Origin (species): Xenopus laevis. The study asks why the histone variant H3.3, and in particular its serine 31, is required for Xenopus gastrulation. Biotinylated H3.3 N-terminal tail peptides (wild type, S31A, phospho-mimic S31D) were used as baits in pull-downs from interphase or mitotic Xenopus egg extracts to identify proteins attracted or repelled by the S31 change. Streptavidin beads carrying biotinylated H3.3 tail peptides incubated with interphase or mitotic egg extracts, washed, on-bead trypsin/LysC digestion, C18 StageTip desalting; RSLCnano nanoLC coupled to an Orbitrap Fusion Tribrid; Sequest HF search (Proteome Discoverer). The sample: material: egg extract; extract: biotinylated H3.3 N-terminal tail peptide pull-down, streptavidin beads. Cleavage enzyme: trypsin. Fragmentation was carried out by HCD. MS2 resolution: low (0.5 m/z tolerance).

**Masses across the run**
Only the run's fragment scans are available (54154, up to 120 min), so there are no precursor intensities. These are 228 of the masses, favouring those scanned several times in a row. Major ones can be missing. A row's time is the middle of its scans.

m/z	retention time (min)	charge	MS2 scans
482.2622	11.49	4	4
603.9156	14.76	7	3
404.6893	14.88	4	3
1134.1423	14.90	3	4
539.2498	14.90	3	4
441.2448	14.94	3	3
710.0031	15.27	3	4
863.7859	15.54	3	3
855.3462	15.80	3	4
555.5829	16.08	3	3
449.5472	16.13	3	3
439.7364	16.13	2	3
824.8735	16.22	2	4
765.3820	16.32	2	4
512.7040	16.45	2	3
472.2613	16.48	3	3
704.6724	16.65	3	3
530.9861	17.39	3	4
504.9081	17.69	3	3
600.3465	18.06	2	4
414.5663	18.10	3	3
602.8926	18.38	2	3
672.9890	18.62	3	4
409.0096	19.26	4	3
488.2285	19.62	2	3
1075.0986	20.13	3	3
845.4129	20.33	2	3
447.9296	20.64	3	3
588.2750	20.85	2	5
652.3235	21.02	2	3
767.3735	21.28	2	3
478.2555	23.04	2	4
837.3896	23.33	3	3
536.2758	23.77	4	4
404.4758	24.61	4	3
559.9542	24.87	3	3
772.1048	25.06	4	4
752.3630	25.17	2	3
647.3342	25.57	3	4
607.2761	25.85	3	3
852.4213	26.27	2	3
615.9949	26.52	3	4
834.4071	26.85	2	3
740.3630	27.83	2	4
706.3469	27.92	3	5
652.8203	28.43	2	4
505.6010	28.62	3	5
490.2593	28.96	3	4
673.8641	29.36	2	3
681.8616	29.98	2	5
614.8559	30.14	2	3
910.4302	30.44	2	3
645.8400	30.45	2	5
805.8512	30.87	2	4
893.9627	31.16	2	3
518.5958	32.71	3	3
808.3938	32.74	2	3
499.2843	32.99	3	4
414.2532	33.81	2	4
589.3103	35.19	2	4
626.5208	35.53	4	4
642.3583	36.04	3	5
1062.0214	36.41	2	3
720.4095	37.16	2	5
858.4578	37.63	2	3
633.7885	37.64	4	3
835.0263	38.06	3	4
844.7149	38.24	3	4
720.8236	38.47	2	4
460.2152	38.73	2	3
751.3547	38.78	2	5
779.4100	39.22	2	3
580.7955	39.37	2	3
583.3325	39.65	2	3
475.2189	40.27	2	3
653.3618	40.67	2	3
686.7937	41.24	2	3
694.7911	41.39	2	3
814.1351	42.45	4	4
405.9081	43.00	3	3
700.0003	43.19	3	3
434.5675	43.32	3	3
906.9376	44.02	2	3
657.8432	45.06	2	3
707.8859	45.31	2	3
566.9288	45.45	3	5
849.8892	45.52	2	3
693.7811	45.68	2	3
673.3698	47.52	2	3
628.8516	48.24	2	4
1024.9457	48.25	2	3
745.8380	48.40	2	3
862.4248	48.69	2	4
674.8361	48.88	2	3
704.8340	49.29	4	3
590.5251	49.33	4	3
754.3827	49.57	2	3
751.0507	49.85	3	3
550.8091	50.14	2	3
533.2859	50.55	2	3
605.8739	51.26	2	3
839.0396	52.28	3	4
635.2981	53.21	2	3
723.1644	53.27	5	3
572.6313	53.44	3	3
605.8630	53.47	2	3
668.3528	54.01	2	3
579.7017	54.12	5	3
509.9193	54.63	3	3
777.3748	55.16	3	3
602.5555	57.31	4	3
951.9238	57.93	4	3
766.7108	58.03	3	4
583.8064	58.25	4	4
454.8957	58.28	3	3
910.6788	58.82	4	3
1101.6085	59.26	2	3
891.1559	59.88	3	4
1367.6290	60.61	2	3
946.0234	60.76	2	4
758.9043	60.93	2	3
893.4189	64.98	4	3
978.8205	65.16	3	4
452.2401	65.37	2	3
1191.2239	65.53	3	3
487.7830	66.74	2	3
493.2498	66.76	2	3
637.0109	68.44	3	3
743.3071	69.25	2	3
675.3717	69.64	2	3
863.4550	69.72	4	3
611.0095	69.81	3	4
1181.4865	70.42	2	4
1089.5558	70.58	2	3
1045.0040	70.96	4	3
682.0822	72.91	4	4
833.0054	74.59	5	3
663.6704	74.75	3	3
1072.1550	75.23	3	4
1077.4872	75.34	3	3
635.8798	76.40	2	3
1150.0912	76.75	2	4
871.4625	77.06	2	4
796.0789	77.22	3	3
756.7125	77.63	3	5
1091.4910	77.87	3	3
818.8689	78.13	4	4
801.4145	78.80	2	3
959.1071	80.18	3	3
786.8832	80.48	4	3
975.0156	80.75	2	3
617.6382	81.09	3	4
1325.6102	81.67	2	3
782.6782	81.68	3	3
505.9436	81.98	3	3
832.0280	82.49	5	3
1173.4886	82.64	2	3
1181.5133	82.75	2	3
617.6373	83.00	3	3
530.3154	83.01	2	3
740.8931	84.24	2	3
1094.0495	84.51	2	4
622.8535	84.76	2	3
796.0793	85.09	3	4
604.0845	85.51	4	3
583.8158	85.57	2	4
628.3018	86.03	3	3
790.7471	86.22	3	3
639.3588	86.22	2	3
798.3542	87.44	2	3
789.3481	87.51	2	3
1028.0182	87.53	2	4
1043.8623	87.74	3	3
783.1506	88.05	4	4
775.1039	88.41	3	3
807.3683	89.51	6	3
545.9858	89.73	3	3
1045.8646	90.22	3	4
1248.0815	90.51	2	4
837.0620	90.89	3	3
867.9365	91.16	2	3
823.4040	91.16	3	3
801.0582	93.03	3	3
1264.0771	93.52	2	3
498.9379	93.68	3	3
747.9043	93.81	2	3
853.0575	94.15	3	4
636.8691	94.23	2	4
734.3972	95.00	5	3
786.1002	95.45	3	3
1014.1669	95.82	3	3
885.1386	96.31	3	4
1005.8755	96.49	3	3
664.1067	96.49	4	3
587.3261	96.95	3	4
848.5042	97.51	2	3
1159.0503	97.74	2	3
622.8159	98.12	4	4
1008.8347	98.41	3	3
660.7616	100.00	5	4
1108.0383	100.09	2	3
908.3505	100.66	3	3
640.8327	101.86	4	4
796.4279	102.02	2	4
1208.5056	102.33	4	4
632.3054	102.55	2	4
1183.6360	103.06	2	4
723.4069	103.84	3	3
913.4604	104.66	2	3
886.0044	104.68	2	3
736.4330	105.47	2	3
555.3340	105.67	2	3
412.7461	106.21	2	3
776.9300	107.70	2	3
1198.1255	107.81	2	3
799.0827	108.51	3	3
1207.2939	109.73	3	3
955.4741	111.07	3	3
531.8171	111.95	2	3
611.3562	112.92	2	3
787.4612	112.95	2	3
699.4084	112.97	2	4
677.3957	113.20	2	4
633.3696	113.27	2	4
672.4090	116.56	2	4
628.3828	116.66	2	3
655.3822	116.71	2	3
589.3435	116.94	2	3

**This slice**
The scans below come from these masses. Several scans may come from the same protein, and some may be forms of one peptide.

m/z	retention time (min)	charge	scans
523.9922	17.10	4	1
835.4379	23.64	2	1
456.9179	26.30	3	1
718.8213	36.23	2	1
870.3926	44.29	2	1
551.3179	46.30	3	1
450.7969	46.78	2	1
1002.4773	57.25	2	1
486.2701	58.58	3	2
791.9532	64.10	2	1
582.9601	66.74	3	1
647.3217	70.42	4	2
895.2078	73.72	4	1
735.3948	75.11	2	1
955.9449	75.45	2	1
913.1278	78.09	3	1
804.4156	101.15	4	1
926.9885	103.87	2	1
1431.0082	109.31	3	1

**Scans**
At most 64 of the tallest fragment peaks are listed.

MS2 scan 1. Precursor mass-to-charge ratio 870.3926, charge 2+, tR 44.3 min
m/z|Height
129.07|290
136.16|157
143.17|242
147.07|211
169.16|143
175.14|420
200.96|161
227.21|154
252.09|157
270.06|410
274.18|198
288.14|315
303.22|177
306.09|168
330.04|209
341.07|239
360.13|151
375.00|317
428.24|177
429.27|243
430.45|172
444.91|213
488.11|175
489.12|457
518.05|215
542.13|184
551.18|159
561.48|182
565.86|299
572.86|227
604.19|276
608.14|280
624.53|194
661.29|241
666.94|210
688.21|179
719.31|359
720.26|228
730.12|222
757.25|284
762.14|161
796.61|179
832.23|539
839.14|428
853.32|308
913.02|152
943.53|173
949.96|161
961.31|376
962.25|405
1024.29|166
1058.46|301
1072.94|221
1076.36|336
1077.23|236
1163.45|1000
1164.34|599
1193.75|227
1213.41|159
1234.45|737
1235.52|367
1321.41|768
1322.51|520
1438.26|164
Peptide: LSSMSASDELDDSQVR (prob. 99%)
Protein: Vacuolar protein sorting-associated protein 28 homolog (vps28.S, Q7T0W4)
Fragment matches: y1 = 175.14, y2 = 274.18, y4 = 489.12, y5 = 604.19, y6 = 719.31, y7 = 832.23, y8 = 961.31, y9 = 1076.36, y10 = 1163.45, y11 = 1234.45, y12 = 1321.41, y12++ = 661.29, b2 = 200.96, b3 = 288.14, b3-H2O = 270.06, b5-H2O = 488.11, y9 M+1 = 1077.23, y10 M+1 = 1164.34, y11 M+1 = 1235.52, y12 M+1 = 1322.51

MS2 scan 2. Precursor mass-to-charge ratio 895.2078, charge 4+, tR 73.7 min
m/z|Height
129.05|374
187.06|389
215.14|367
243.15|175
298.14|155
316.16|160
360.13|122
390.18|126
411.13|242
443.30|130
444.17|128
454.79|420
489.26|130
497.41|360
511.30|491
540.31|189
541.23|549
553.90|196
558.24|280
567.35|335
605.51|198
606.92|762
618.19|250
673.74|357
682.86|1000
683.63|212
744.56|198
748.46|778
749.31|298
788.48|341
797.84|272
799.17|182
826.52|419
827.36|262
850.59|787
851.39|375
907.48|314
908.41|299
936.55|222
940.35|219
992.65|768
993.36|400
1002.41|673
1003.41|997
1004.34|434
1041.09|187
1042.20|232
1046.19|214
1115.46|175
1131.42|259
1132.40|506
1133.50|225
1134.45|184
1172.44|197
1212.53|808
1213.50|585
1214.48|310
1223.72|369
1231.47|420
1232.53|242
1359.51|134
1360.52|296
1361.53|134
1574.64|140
Peptide: LEEERHNLITEMVGLNPDFKPPADYKPPATR (prob. 99%)
Protein: Branchpoint-bridging protein (XELAEV_18024162mg, A0A974CX82)
Fragment matches: y5 = 541.23, y10 = 1115.46, y10++ = 558.24, y11 = 1212.53, y11++ = 606.92, y13++ = 744.56, y15++ = 850.59, y15+++ = 567.35, y16++ = 907.48, y16+++ = 605.51, y18++ = 992.65, y19++ = 1042.20, y21++ = 1172.44, b2 = 243.15, b7++ = 454.79, b8++ = 511.30, b10++ = 618.19, b11++ = 682.86, b12++ = 748.46, b13++ = 797.84, b14++ = 826.52, b16++ = 940.35, b18++ = 1046.19, b8-H2O = 1003.41, a2 = 215.14, b8-H2O M+1 = 1004.34, y11 M+1 = 1213.50

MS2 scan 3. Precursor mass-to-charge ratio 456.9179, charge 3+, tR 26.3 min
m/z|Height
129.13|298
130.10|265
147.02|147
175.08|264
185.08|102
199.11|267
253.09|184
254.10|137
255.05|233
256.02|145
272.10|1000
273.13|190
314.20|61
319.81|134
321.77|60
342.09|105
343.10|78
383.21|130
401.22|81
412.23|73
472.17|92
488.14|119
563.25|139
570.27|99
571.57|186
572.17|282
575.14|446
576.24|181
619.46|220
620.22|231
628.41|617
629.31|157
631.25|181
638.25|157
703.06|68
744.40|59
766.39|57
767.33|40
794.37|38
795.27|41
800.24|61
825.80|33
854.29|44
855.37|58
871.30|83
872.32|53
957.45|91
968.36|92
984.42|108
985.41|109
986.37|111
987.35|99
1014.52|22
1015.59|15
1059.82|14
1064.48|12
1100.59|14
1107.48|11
Peptide: ILRPWQSSEPR (prob. 99%)
Protein: Branchpoint-bridging protein (XELAEV_18024162mg, A0A974CX82)
Fragment matches: y1 = 175.08, y2 = 272.10, y3 = 401.22, y4 = 488.14, y5 = 575.14, y8 = 986.37, y9++ = 572.17, y10++ = 628.41, b3 = 383.21, b6 = 794.37, y2-NH3 = 255.05, y7-H2O = 871.30, y10-H2O++ = 619.46, a2 = 199.11, y8-H2O or b8 = 968.36, y5 M+1 = 576.24

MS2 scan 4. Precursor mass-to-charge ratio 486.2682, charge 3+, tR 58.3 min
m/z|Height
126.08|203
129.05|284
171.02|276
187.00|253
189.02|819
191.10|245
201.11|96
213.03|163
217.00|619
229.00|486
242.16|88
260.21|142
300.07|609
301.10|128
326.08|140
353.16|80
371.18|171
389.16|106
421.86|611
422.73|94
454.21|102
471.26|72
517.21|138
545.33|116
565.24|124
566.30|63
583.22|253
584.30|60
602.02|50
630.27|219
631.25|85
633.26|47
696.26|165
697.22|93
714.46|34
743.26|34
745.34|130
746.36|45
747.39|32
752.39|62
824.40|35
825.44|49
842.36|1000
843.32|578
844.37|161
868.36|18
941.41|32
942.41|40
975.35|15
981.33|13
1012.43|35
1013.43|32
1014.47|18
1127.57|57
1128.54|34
Peptide: SELDAVPDIKELK (prob. 99%)
Protein: RNA helicase (XELAEV_18012344mg, A0A974DNL4)
Fragment matches: y2 = 260.21, y3 = 389.16, y4 = 517.21, y5 = 630.27, y6 = 745.34, y7 = 842.36, y7++ = 421.86, y8 = 941.41, y8++ = 471.26, y9 = 1012.43, y10 = 1127.57, b2 = 217.00, y1-H2O = 129.05, y2-H2O = 242.16, y3-H2O = 371.18, y7-H2O = 824.40, y7-NH3 = 825.44, a2 = 189.02, y5 M+1 = 631.25, y6 M+1 = 746.36, y7 M+1 = 843.32, y10 M+1 = 1128.54

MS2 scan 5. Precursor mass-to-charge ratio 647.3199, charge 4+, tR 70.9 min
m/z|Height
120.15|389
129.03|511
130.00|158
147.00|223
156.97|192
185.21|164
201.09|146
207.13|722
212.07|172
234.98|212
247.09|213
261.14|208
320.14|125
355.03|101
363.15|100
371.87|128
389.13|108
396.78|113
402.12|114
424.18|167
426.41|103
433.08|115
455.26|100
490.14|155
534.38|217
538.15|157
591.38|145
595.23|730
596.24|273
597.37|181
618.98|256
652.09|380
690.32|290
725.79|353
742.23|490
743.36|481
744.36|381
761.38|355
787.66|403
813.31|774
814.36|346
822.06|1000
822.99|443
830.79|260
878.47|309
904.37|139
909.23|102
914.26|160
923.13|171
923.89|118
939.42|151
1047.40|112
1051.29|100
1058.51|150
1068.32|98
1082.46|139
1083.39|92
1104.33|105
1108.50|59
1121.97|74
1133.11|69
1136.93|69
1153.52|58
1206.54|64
Peptide: SFSSVGTDHRDLLASSLAFGNYNK (prob. 99%)
Protein: RNA helicase (XELAEV_18012344mg, A0A974DNL4)
Fragment matches: y1 = 147.00, y2 = 261.14, y3 = 424.18, y4 = 538.15, y5 = 595.23, y6 = 742.23, y6++ = 371.87, y7 = 813.31, y21++ = 1133.11, b2 = 234.98, b12++ = 652.09, b15++ = 787.66, b16++ = 830.79, b18++ = 923.13, y1-H2O = 129.03, y11-H2O = 1153.52, y13-H2O++ = 690.32, b5-H2O = 490.14, b16-H2O++ = 822.06, b17-H2O++ = 878.47, a2 = 207.13, y10-H2O or b21++ = 1082.46, immonium F = 120.15, y5 M+1 = 596.24, y7 M+1 = 814.36

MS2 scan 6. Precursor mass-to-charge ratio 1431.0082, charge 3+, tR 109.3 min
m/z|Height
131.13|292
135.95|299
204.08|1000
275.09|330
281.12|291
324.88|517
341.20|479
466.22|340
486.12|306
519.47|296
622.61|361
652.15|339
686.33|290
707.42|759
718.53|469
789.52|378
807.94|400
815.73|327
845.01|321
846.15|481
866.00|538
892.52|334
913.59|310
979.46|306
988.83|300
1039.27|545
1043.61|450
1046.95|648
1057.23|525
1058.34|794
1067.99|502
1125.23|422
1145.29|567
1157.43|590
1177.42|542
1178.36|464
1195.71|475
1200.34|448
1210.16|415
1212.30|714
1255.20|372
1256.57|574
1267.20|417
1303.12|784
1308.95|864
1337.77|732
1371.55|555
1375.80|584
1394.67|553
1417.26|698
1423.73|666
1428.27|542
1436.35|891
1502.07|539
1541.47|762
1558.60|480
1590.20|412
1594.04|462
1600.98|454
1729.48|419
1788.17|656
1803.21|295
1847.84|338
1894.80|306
Peptide: unknown

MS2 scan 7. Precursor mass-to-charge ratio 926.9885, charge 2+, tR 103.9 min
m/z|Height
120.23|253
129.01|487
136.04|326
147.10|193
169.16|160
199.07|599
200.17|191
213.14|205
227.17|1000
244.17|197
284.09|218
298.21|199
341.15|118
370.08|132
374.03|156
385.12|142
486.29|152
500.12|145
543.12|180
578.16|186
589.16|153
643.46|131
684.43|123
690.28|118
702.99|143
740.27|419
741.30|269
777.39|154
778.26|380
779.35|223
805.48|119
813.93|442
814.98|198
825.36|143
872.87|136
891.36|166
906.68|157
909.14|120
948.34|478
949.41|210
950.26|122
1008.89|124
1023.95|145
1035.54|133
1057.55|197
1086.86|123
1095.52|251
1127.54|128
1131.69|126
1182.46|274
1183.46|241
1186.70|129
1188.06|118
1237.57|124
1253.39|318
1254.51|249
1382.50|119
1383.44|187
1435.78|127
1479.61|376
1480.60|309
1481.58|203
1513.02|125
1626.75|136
Peptide: ILFPEASFGISITDSQK (prob. 99%)
Protein: RNA helicase (XELAEV_18012344mg, A0A974DNL4)
Fragment matches: y1 = 147.10, y5 = 578.16, y7 = 778.26, y8 = 891.36, y9 = 948.34, y10 = 1095.52, y11 = 1182.46, y12 = 1253.39, y13 = 1382.50, y14 = 1479.61, y15 = 1626.75, y15++ = 813.93, b2 = 227.17, b3 = 374.03, y1-H2O = 129.01, b10-H2O = 1057.55, a2 = 199.07, b7-H2O or y14++ = 740.27, y7 M+1 = 779.35, y9 M+1 = 949.41, y11 M+1 = 1183.46, y12 M+1 = 1254.51, y14 M+1 = 1480.60

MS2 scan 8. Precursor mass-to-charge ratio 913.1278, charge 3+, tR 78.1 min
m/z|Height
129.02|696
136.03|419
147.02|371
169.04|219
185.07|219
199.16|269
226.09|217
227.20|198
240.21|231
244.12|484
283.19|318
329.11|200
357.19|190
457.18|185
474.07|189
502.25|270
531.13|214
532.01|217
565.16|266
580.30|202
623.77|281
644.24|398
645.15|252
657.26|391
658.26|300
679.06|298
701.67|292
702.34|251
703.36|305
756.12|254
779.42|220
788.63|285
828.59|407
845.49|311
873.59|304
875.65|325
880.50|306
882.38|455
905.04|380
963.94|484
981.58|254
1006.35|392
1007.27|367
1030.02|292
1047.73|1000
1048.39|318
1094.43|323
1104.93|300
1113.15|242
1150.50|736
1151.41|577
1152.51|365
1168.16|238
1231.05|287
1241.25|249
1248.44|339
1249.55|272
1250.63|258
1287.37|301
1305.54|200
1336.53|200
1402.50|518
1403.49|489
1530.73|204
Peptide: [Acetyl]-M[Oxidation]FHGIPAPANIGAPGNKPELYEEVK (prob. 90%)
Protein: Vacuolar protein sorting-associated protein 28 homolog (vps28.S, Q7T0W4)
Fragment matches: y1 = 147.02, y8 = 1006.35, y10 = 1248.44, y11 = 1305.54, y12 = 1402.50, y12++ = 701.67, y14 = 1530.73, y18++ = 963.94, y20++ = 1047.73, b3 = 474.07, b4 = 531.13, b5 = 644.24, b10 = 1094.43, b22+++ = 788.63, y1-H2O = 129.02, y3-H2O = 357.19, b12-H2O++ = 623.77, immonium Y = 136.03, y10 M+1 = 1249.55, y12 M+1 = 1403.49

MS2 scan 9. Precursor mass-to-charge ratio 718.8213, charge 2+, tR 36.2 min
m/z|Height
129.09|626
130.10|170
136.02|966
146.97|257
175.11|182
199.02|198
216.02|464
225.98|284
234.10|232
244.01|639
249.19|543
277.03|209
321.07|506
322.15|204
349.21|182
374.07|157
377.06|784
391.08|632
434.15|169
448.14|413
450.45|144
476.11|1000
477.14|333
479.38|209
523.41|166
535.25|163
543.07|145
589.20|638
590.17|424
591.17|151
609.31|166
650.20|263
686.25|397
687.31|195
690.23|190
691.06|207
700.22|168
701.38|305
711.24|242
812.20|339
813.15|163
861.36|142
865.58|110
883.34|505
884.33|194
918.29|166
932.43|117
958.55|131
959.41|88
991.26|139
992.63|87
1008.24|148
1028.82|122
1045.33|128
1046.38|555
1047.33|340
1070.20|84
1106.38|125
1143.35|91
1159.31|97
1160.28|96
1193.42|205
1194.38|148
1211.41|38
Peptide: unknown

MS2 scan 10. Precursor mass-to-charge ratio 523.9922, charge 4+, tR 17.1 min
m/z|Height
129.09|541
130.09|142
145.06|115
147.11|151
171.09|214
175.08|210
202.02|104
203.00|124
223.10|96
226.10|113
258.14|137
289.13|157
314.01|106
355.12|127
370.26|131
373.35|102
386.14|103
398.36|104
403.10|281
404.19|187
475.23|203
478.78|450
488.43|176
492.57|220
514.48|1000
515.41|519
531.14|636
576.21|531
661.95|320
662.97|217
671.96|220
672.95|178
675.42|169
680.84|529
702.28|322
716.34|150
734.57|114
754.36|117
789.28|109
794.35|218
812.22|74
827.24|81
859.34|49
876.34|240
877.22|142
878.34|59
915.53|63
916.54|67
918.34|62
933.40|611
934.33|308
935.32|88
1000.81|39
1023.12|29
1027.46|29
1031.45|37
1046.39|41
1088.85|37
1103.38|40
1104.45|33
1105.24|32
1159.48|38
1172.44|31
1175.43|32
Peptide: KEELRGENMASDAMQNNR (prob. 99%)
Protein: ELK4, ETS transcription factor S homeolog isoform X1 (elk4.S, A0A8J1MC10)
Fragment matches: y1 = 175.08, y2 = 289.13, y2++ = 145.06, y3 = 403.10, y3++ = 202.02, y4 = 531.14, y5 = 661.95, b2 = 258.14, b8++ = 478.78, b12++ = 680.84, b13++ = 716.34, y3-NH3 = 386.14, b12-H2O++ = 671.96

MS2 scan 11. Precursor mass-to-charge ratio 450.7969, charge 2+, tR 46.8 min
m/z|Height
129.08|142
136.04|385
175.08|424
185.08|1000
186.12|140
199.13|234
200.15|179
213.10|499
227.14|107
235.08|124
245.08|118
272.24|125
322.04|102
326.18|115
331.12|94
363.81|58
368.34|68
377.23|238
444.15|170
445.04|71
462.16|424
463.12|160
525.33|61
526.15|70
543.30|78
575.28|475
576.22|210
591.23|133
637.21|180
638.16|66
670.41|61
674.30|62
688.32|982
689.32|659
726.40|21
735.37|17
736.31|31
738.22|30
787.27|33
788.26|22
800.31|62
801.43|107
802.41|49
Peptide: VILISTVR (prob. 98%)
Protein: RNA helicase (XELAEV_18012344mg, A0A974DNL4)
Fragment matches: y1 = 175.08, y4 = 462.16, y5 = 575.28, y6 = 688.32, y7 = 801.43, b2 = 213.10, b3 = 326.18, b5 = 526.15, b7 = 726.40, y4-H2O = 444.15, y6-H2O = 670.41, a2 = 185.08, y4 M+1 = 463.12, y5 M+1 = 576.22, y7 M+1 = 802.41

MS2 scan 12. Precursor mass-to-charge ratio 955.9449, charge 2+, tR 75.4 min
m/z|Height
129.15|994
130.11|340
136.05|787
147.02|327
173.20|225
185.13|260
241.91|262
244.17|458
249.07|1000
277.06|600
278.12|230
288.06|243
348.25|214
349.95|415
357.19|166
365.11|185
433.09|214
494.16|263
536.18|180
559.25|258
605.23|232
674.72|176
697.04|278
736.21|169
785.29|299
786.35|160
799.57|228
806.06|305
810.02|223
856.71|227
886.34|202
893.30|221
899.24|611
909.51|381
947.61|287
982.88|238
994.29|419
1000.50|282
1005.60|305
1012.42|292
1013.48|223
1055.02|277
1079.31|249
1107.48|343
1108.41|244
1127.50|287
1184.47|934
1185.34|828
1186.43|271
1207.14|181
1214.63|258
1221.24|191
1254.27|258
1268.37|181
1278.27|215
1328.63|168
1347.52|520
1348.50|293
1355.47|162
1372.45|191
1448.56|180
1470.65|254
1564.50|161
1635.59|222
Peptide: IYADTYGDINYQEFAK (prob. 99%)
Protein: 116 kDa U5 small nuclear ribonucleoprotein component (eftud2.L, A0A1L8ESA5)
Fragment matches: y1 = 147.02, y3 = 365.11, y4 = 494.16, y6 = 785.29, y9 = 1127.50, y10 = 1184.47, y11 = 1347.52, y11++ = 674.72, y12 = 1448.56, b2 = 277.06, b3 = 348.25, y5-NH3 = 605.23, b9-H2O = 994.29, a2 = 249.07, a5 = 536.18, b8 or y7 = 899.24, y8 or b9 = 1012.42, immonium Y = 136.05, y6 M+1 = 786.35, y10 M+1 = 1185.34, y11 M+1 = 1348.50

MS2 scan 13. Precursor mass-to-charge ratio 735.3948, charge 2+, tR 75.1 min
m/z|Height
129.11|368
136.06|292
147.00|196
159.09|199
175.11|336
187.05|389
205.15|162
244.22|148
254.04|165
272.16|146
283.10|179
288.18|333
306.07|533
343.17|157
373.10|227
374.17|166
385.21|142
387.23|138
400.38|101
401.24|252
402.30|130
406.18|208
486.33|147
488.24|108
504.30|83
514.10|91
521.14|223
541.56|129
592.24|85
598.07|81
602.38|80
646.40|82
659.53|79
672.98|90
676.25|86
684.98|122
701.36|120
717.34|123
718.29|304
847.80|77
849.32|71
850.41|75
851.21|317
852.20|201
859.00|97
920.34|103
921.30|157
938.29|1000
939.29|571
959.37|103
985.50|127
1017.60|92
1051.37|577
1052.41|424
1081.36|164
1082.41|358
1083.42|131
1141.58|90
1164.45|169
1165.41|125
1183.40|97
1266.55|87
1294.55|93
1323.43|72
Peptide: unidentified

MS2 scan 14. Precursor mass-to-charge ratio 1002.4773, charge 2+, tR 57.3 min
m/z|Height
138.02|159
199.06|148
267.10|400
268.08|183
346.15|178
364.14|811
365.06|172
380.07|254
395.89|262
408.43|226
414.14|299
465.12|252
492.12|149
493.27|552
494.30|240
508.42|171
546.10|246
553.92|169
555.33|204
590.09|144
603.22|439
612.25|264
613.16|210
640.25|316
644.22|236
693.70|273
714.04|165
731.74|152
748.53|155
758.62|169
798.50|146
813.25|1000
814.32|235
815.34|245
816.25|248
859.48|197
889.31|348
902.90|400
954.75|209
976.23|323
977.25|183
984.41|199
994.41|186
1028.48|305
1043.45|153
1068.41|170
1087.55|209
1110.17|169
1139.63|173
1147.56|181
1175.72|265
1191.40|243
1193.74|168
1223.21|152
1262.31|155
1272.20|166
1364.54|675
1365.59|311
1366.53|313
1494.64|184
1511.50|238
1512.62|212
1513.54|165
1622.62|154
Peptide: IIHEFPQYYPIGHSSSE (prob. 99%)
Protein: LOC495401 protein (rpa3.L, Q5U510)
Fragment matches: y5 = 546.10, y6 = 603.22, y8 = 813.25, y9 = 976.23, y12 = 1364.54, y13 = 1511.50, y15++ = 889.31, b3 = 364.14, b4 = 493.27, b5 = 640.25, b8 = 1028.48, b9 = 1191.40, b13++ = 798.50, y13-NH3 = 1494.64, y14-H2O = 1622.62, b3-H2O = 346.15, a2 = 199.06, a4 = 465.12, a5 = 612.25, b3 M+1 = 365.06, b4 M+1 = 494.30, y8 M+1 = 814.32, y9 M+1 = 977.25, y12 M+1 = 1365.59, y13 M+1 = 1512.62

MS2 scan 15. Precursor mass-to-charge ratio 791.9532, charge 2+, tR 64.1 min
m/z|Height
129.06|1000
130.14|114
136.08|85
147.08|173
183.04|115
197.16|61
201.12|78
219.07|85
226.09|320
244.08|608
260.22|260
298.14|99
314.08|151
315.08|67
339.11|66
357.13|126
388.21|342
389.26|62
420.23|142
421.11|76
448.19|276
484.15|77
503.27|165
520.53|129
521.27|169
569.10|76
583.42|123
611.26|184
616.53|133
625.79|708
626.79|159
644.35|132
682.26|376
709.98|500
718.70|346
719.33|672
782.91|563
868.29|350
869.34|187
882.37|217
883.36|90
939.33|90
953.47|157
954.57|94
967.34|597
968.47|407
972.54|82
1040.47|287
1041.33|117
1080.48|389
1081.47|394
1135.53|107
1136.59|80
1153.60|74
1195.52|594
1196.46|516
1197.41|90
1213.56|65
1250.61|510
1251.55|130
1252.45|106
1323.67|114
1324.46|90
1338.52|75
Peptide: SSFKFAWILDKLK (prob. 25%); or something unlisted (prob. 75%)
Protein: Elongation factor 1-alpha (P17506), if the peptide is right
Fragment matches: y1 = 147.08, y2 = 260.22, y3 = 388.21, y4 = 503.27, y5 = 616.53, b8 = 967.34, b8++ = 484.15, b9 = 1080.48, b10 = 1195.52, b11 = 1323.67, y1-H2O = 129.06, a5 = 569.10, p-H2O++ = 782.91, y3 M+1 = 389.26, b8 M+1 = 968.47, b10 M+1 = 1196.46

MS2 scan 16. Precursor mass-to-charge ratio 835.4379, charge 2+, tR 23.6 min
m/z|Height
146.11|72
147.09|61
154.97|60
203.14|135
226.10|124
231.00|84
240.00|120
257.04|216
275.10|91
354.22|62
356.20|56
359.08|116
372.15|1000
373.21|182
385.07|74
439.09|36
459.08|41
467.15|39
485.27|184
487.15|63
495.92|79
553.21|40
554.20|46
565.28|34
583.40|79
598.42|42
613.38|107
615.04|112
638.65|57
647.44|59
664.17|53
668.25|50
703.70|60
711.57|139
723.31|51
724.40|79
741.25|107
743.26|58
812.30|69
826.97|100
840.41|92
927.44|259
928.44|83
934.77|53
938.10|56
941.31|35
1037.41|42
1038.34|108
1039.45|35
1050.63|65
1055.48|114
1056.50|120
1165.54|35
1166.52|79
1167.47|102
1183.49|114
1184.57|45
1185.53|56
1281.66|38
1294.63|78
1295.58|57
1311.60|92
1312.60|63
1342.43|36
Peptide: VMQQQQSVQQLPQK (prob. 99%)
Protein: Splicing factor 3A subunit 1 (sf3a1.L, Q6GPA9)
Fragment matches: y2 = 275.10, y3 = 372.15, y4 = 485.27, y5 = 613.38, y6 = 741.25, y7 = 840.41, y8 = 927.44, y9 = 1055.48, y10 = 1183.49, y11 = 1311.60, b2 = 231.00, b3 = 359.08, b4 = 487.15, b5 = 615.04, b6 = 743.26, b10 = 1185.53, y2-H2O = 257.04, y3-H2O = 354.22, y4-H2O = 467.15, y6-H2O = 723.31, y6-NH3 = 724.40, y9-H2O = 1037.41, y10-H2O = 1165.54, y10-NH3 = 1166.52, y11-NH3 = 1294.63, b7-H2O = 812.30, b10-H2O = 1167.47, b11-NH3 = 1281.66, a2 = 203.14, a4 = 459.08, y3 M+1 = 373.21, y8 M+1 = 928.44, y10 M+1 = 1184.57, y11-NH3 M+1 = 1295.58, y11 M+1 = 1312.60

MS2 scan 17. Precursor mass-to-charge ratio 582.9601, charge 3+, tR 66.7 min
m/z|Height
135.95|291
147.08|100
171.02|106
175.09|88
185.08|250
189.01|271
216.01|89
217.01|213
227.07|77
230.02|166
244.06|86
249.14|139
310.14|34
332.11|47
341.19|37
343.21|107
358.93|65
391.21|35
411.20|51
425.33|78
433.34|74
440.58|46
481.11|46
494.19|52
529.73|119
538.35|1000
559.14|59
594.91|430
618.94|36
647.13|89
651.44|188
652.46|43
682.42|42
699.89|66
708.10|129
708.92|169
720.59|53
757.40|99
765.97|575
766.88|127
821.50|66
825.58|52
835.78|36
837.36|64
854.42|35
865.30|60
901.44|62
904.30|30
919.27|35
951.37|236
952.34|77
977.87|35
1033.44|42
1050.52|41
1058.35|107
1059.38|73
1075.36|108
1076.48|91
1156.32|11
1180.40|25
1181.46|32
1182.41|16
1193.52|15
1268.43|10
Peptide: SEDNLIPEEEFLRR (prob. 99%)
Protein: Splicing factor 3A subunit 1 (sf3a1.L, Q6GPA9)
Fragment matches: y1 = 175.09, y6++ = 425.33, y8 = 1075.36, y8++ = 538.35, y9++ = 594.91, y10++ = 651.44, y12++ = 765.97, b2 = 217.01, b3 = 332.11, b5 = 559.14, b10 = 1156.32, y13-H2O++ = 821.50, a2 = 189.01, y8-NH3++ or y8-H2O++ = 529.73, y8 M+1 = 1076.48

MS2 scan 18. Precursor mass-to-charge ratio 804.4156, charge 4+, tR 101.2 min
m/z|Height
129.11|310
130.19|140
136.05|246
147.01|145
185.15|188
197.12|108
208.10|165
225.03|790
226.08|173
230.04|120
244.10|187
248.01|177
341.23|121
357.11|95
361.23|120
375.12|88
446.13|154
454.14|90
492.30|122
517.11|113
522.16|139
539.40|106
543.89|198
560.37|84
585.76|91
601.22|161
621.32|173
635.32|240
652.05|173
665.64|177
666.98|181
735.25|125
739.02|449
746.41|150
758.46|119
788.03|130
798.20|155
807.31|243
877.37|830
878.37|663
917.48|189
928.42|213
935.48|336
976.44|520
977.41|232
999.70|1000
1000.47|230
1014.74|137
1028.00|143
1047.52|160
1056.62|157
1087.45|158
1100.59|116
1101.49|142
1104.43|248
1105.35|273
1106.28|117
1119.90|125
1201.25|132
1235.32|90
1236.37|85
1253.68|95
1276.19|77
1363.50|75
Peptide: SHPSILKIPNELFYDNELQVAANEMITK (prob. 99%)
Protein: RNA helicase (XELAEV_18012344mg, A0A974DNL4)
Fragment matches: y1 = 147.01, y2 = 248.01, y3 = 361.23, y4 = 492.30, y5 = 621.32, y6 = 735.25, y8 = 877.37, y9 = 976.44, y10 = 1104.43, b2 = 225.03, b5 = 522.16, b6 = 635.32, b13++ = 739.02, b16++ = 935.48, b19++ = 1119.90, y1-H2O = 129.11, y2-H2O = 230.04, a2 = 197.12, b17++ or y17++ = 999.70, y10-NH3 or b10 = 1087.45, immonium Y = 136.05, y9 M+1 = 977.41

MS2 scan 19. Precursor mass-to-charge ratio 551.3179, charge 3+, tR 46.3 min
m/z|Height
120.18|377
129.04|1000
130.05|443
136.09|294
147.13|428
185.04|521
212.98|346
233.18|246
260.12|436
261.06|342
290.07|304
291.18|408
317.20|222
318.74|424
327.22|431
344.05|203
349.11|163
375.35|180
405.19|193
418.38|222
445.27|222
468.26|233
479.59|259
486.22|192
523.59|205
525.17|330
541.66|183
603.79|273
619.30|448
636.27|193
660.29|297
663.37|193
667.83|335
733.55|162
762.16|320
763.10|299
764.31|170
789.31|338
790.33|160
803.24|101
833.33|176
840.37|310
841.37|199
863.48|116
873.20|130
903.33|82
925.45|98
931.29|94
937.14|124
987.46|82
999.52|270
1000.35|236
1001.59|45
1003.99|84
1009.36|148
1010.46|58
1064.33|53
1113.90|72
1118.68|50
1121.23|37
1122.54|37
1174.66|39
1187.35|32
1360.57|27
Peptide: KGPRVDPLETELGIK (prob. 99%)
Protein: Ubiquitin-protein ligase E3A (ube3a.S, Q7ZTL9)
Fragment matches: y1 = 147.13, y2 = 260.12, y3 = 317.20, y6 = 660.29, y7 = 789.31, y9 = 999.52, y14++ = 762.16, b6++ = 327.22, b8 = 863.48, y1-H2O = 129.04, b6-NH3 = 636.27, y7 M+1 = 790.33

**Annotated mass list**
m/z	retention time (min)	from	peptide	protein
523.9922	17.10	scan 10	KEELRGENMASDAMQNNR	elk4.S
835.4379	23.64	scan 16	VMQQQQSVQQLPQK	sf3a1.L
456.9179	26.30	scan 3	ILRPWQSSEPR	Branchpoint-bridging protein (A0A974CX82)
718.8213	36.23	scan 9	unknown	-
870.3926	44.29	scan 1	LSSMSASDELDDSQVR	vps28.S
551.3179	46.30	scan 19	KGPRVDPLETELGIK	ube3a.S
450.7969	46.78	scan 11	VILISTVR	RNA helicase (A0A974DNL4)
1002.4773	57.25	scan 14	IIHEFPQYYPIGHSSSE	rpa3.L
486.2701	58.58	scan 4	SELDAVPDIKELK	RNA helicase (A0A974DNL4)
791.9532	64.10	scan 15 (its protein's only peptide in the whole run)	SSFKFAWILDKLK (only a guess)	Elongation factor 1-alpha (P17506), if the peptide is right (rests on one peptide)
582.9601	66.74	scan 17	SEDNLIPEEEFLRR	sf3a1.L
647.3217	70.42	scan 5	SFSSVGTDHRDLLASSLAFGNYNK	RNA helicase (A0A974DNL4)
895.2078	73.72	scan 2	LEEERHNLITEMVGLNPDFKPPADYKPPATR	Branchpoint-bridging protein (A0A974CX82)
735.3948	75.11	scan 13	unknown	-
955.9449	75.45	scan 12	IYADTYGDINYQEFAK	eftud2.L
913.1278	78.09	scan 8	[Acetyl]-M[Oxidation]FHGIPAPANIGAPGNKPELYEEVK	vps28.S
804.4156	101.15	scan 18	SHPSILKIPNELFYDNELQVAANEMITK	RNA helicase (A0A974DNL4)
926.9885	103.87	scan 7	ILFPEASFGISITDSQK	RNA helicase (A0A974DNL4)
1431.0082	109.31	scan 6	unknown	-

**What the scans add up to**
- Scans 1 and 8: 2 peptides of Vacuolar protein sorting-associated protein 28 homolog (vps28.S, Q7T0W4). These scans cover residues 1-25 and 187-202 of its 221 residues.
- Scans 2 and 3: 2 peptides of Branchpoint-bridging protein (XELAEV_18024162mg, A0A974CX82). These scans cover residues 174-204 and 330-340 of its 650 residues.
- Scans 4, 5, 7, 11 and 18: 5 peptides of RNA helicase (XELAEV_18012344mg, A0A974DNL4). These scans cover residues 352-375, 507-523, 771-798, 883-895 and 909-916 of its 1027 residues.
- Scans 16 and 17: 2 peptides of Splicing factor 3A subunit 1 (sf3a1.L, Q6GPA9). These scans cover residues 111-124 and 696-709 of its 802 residues.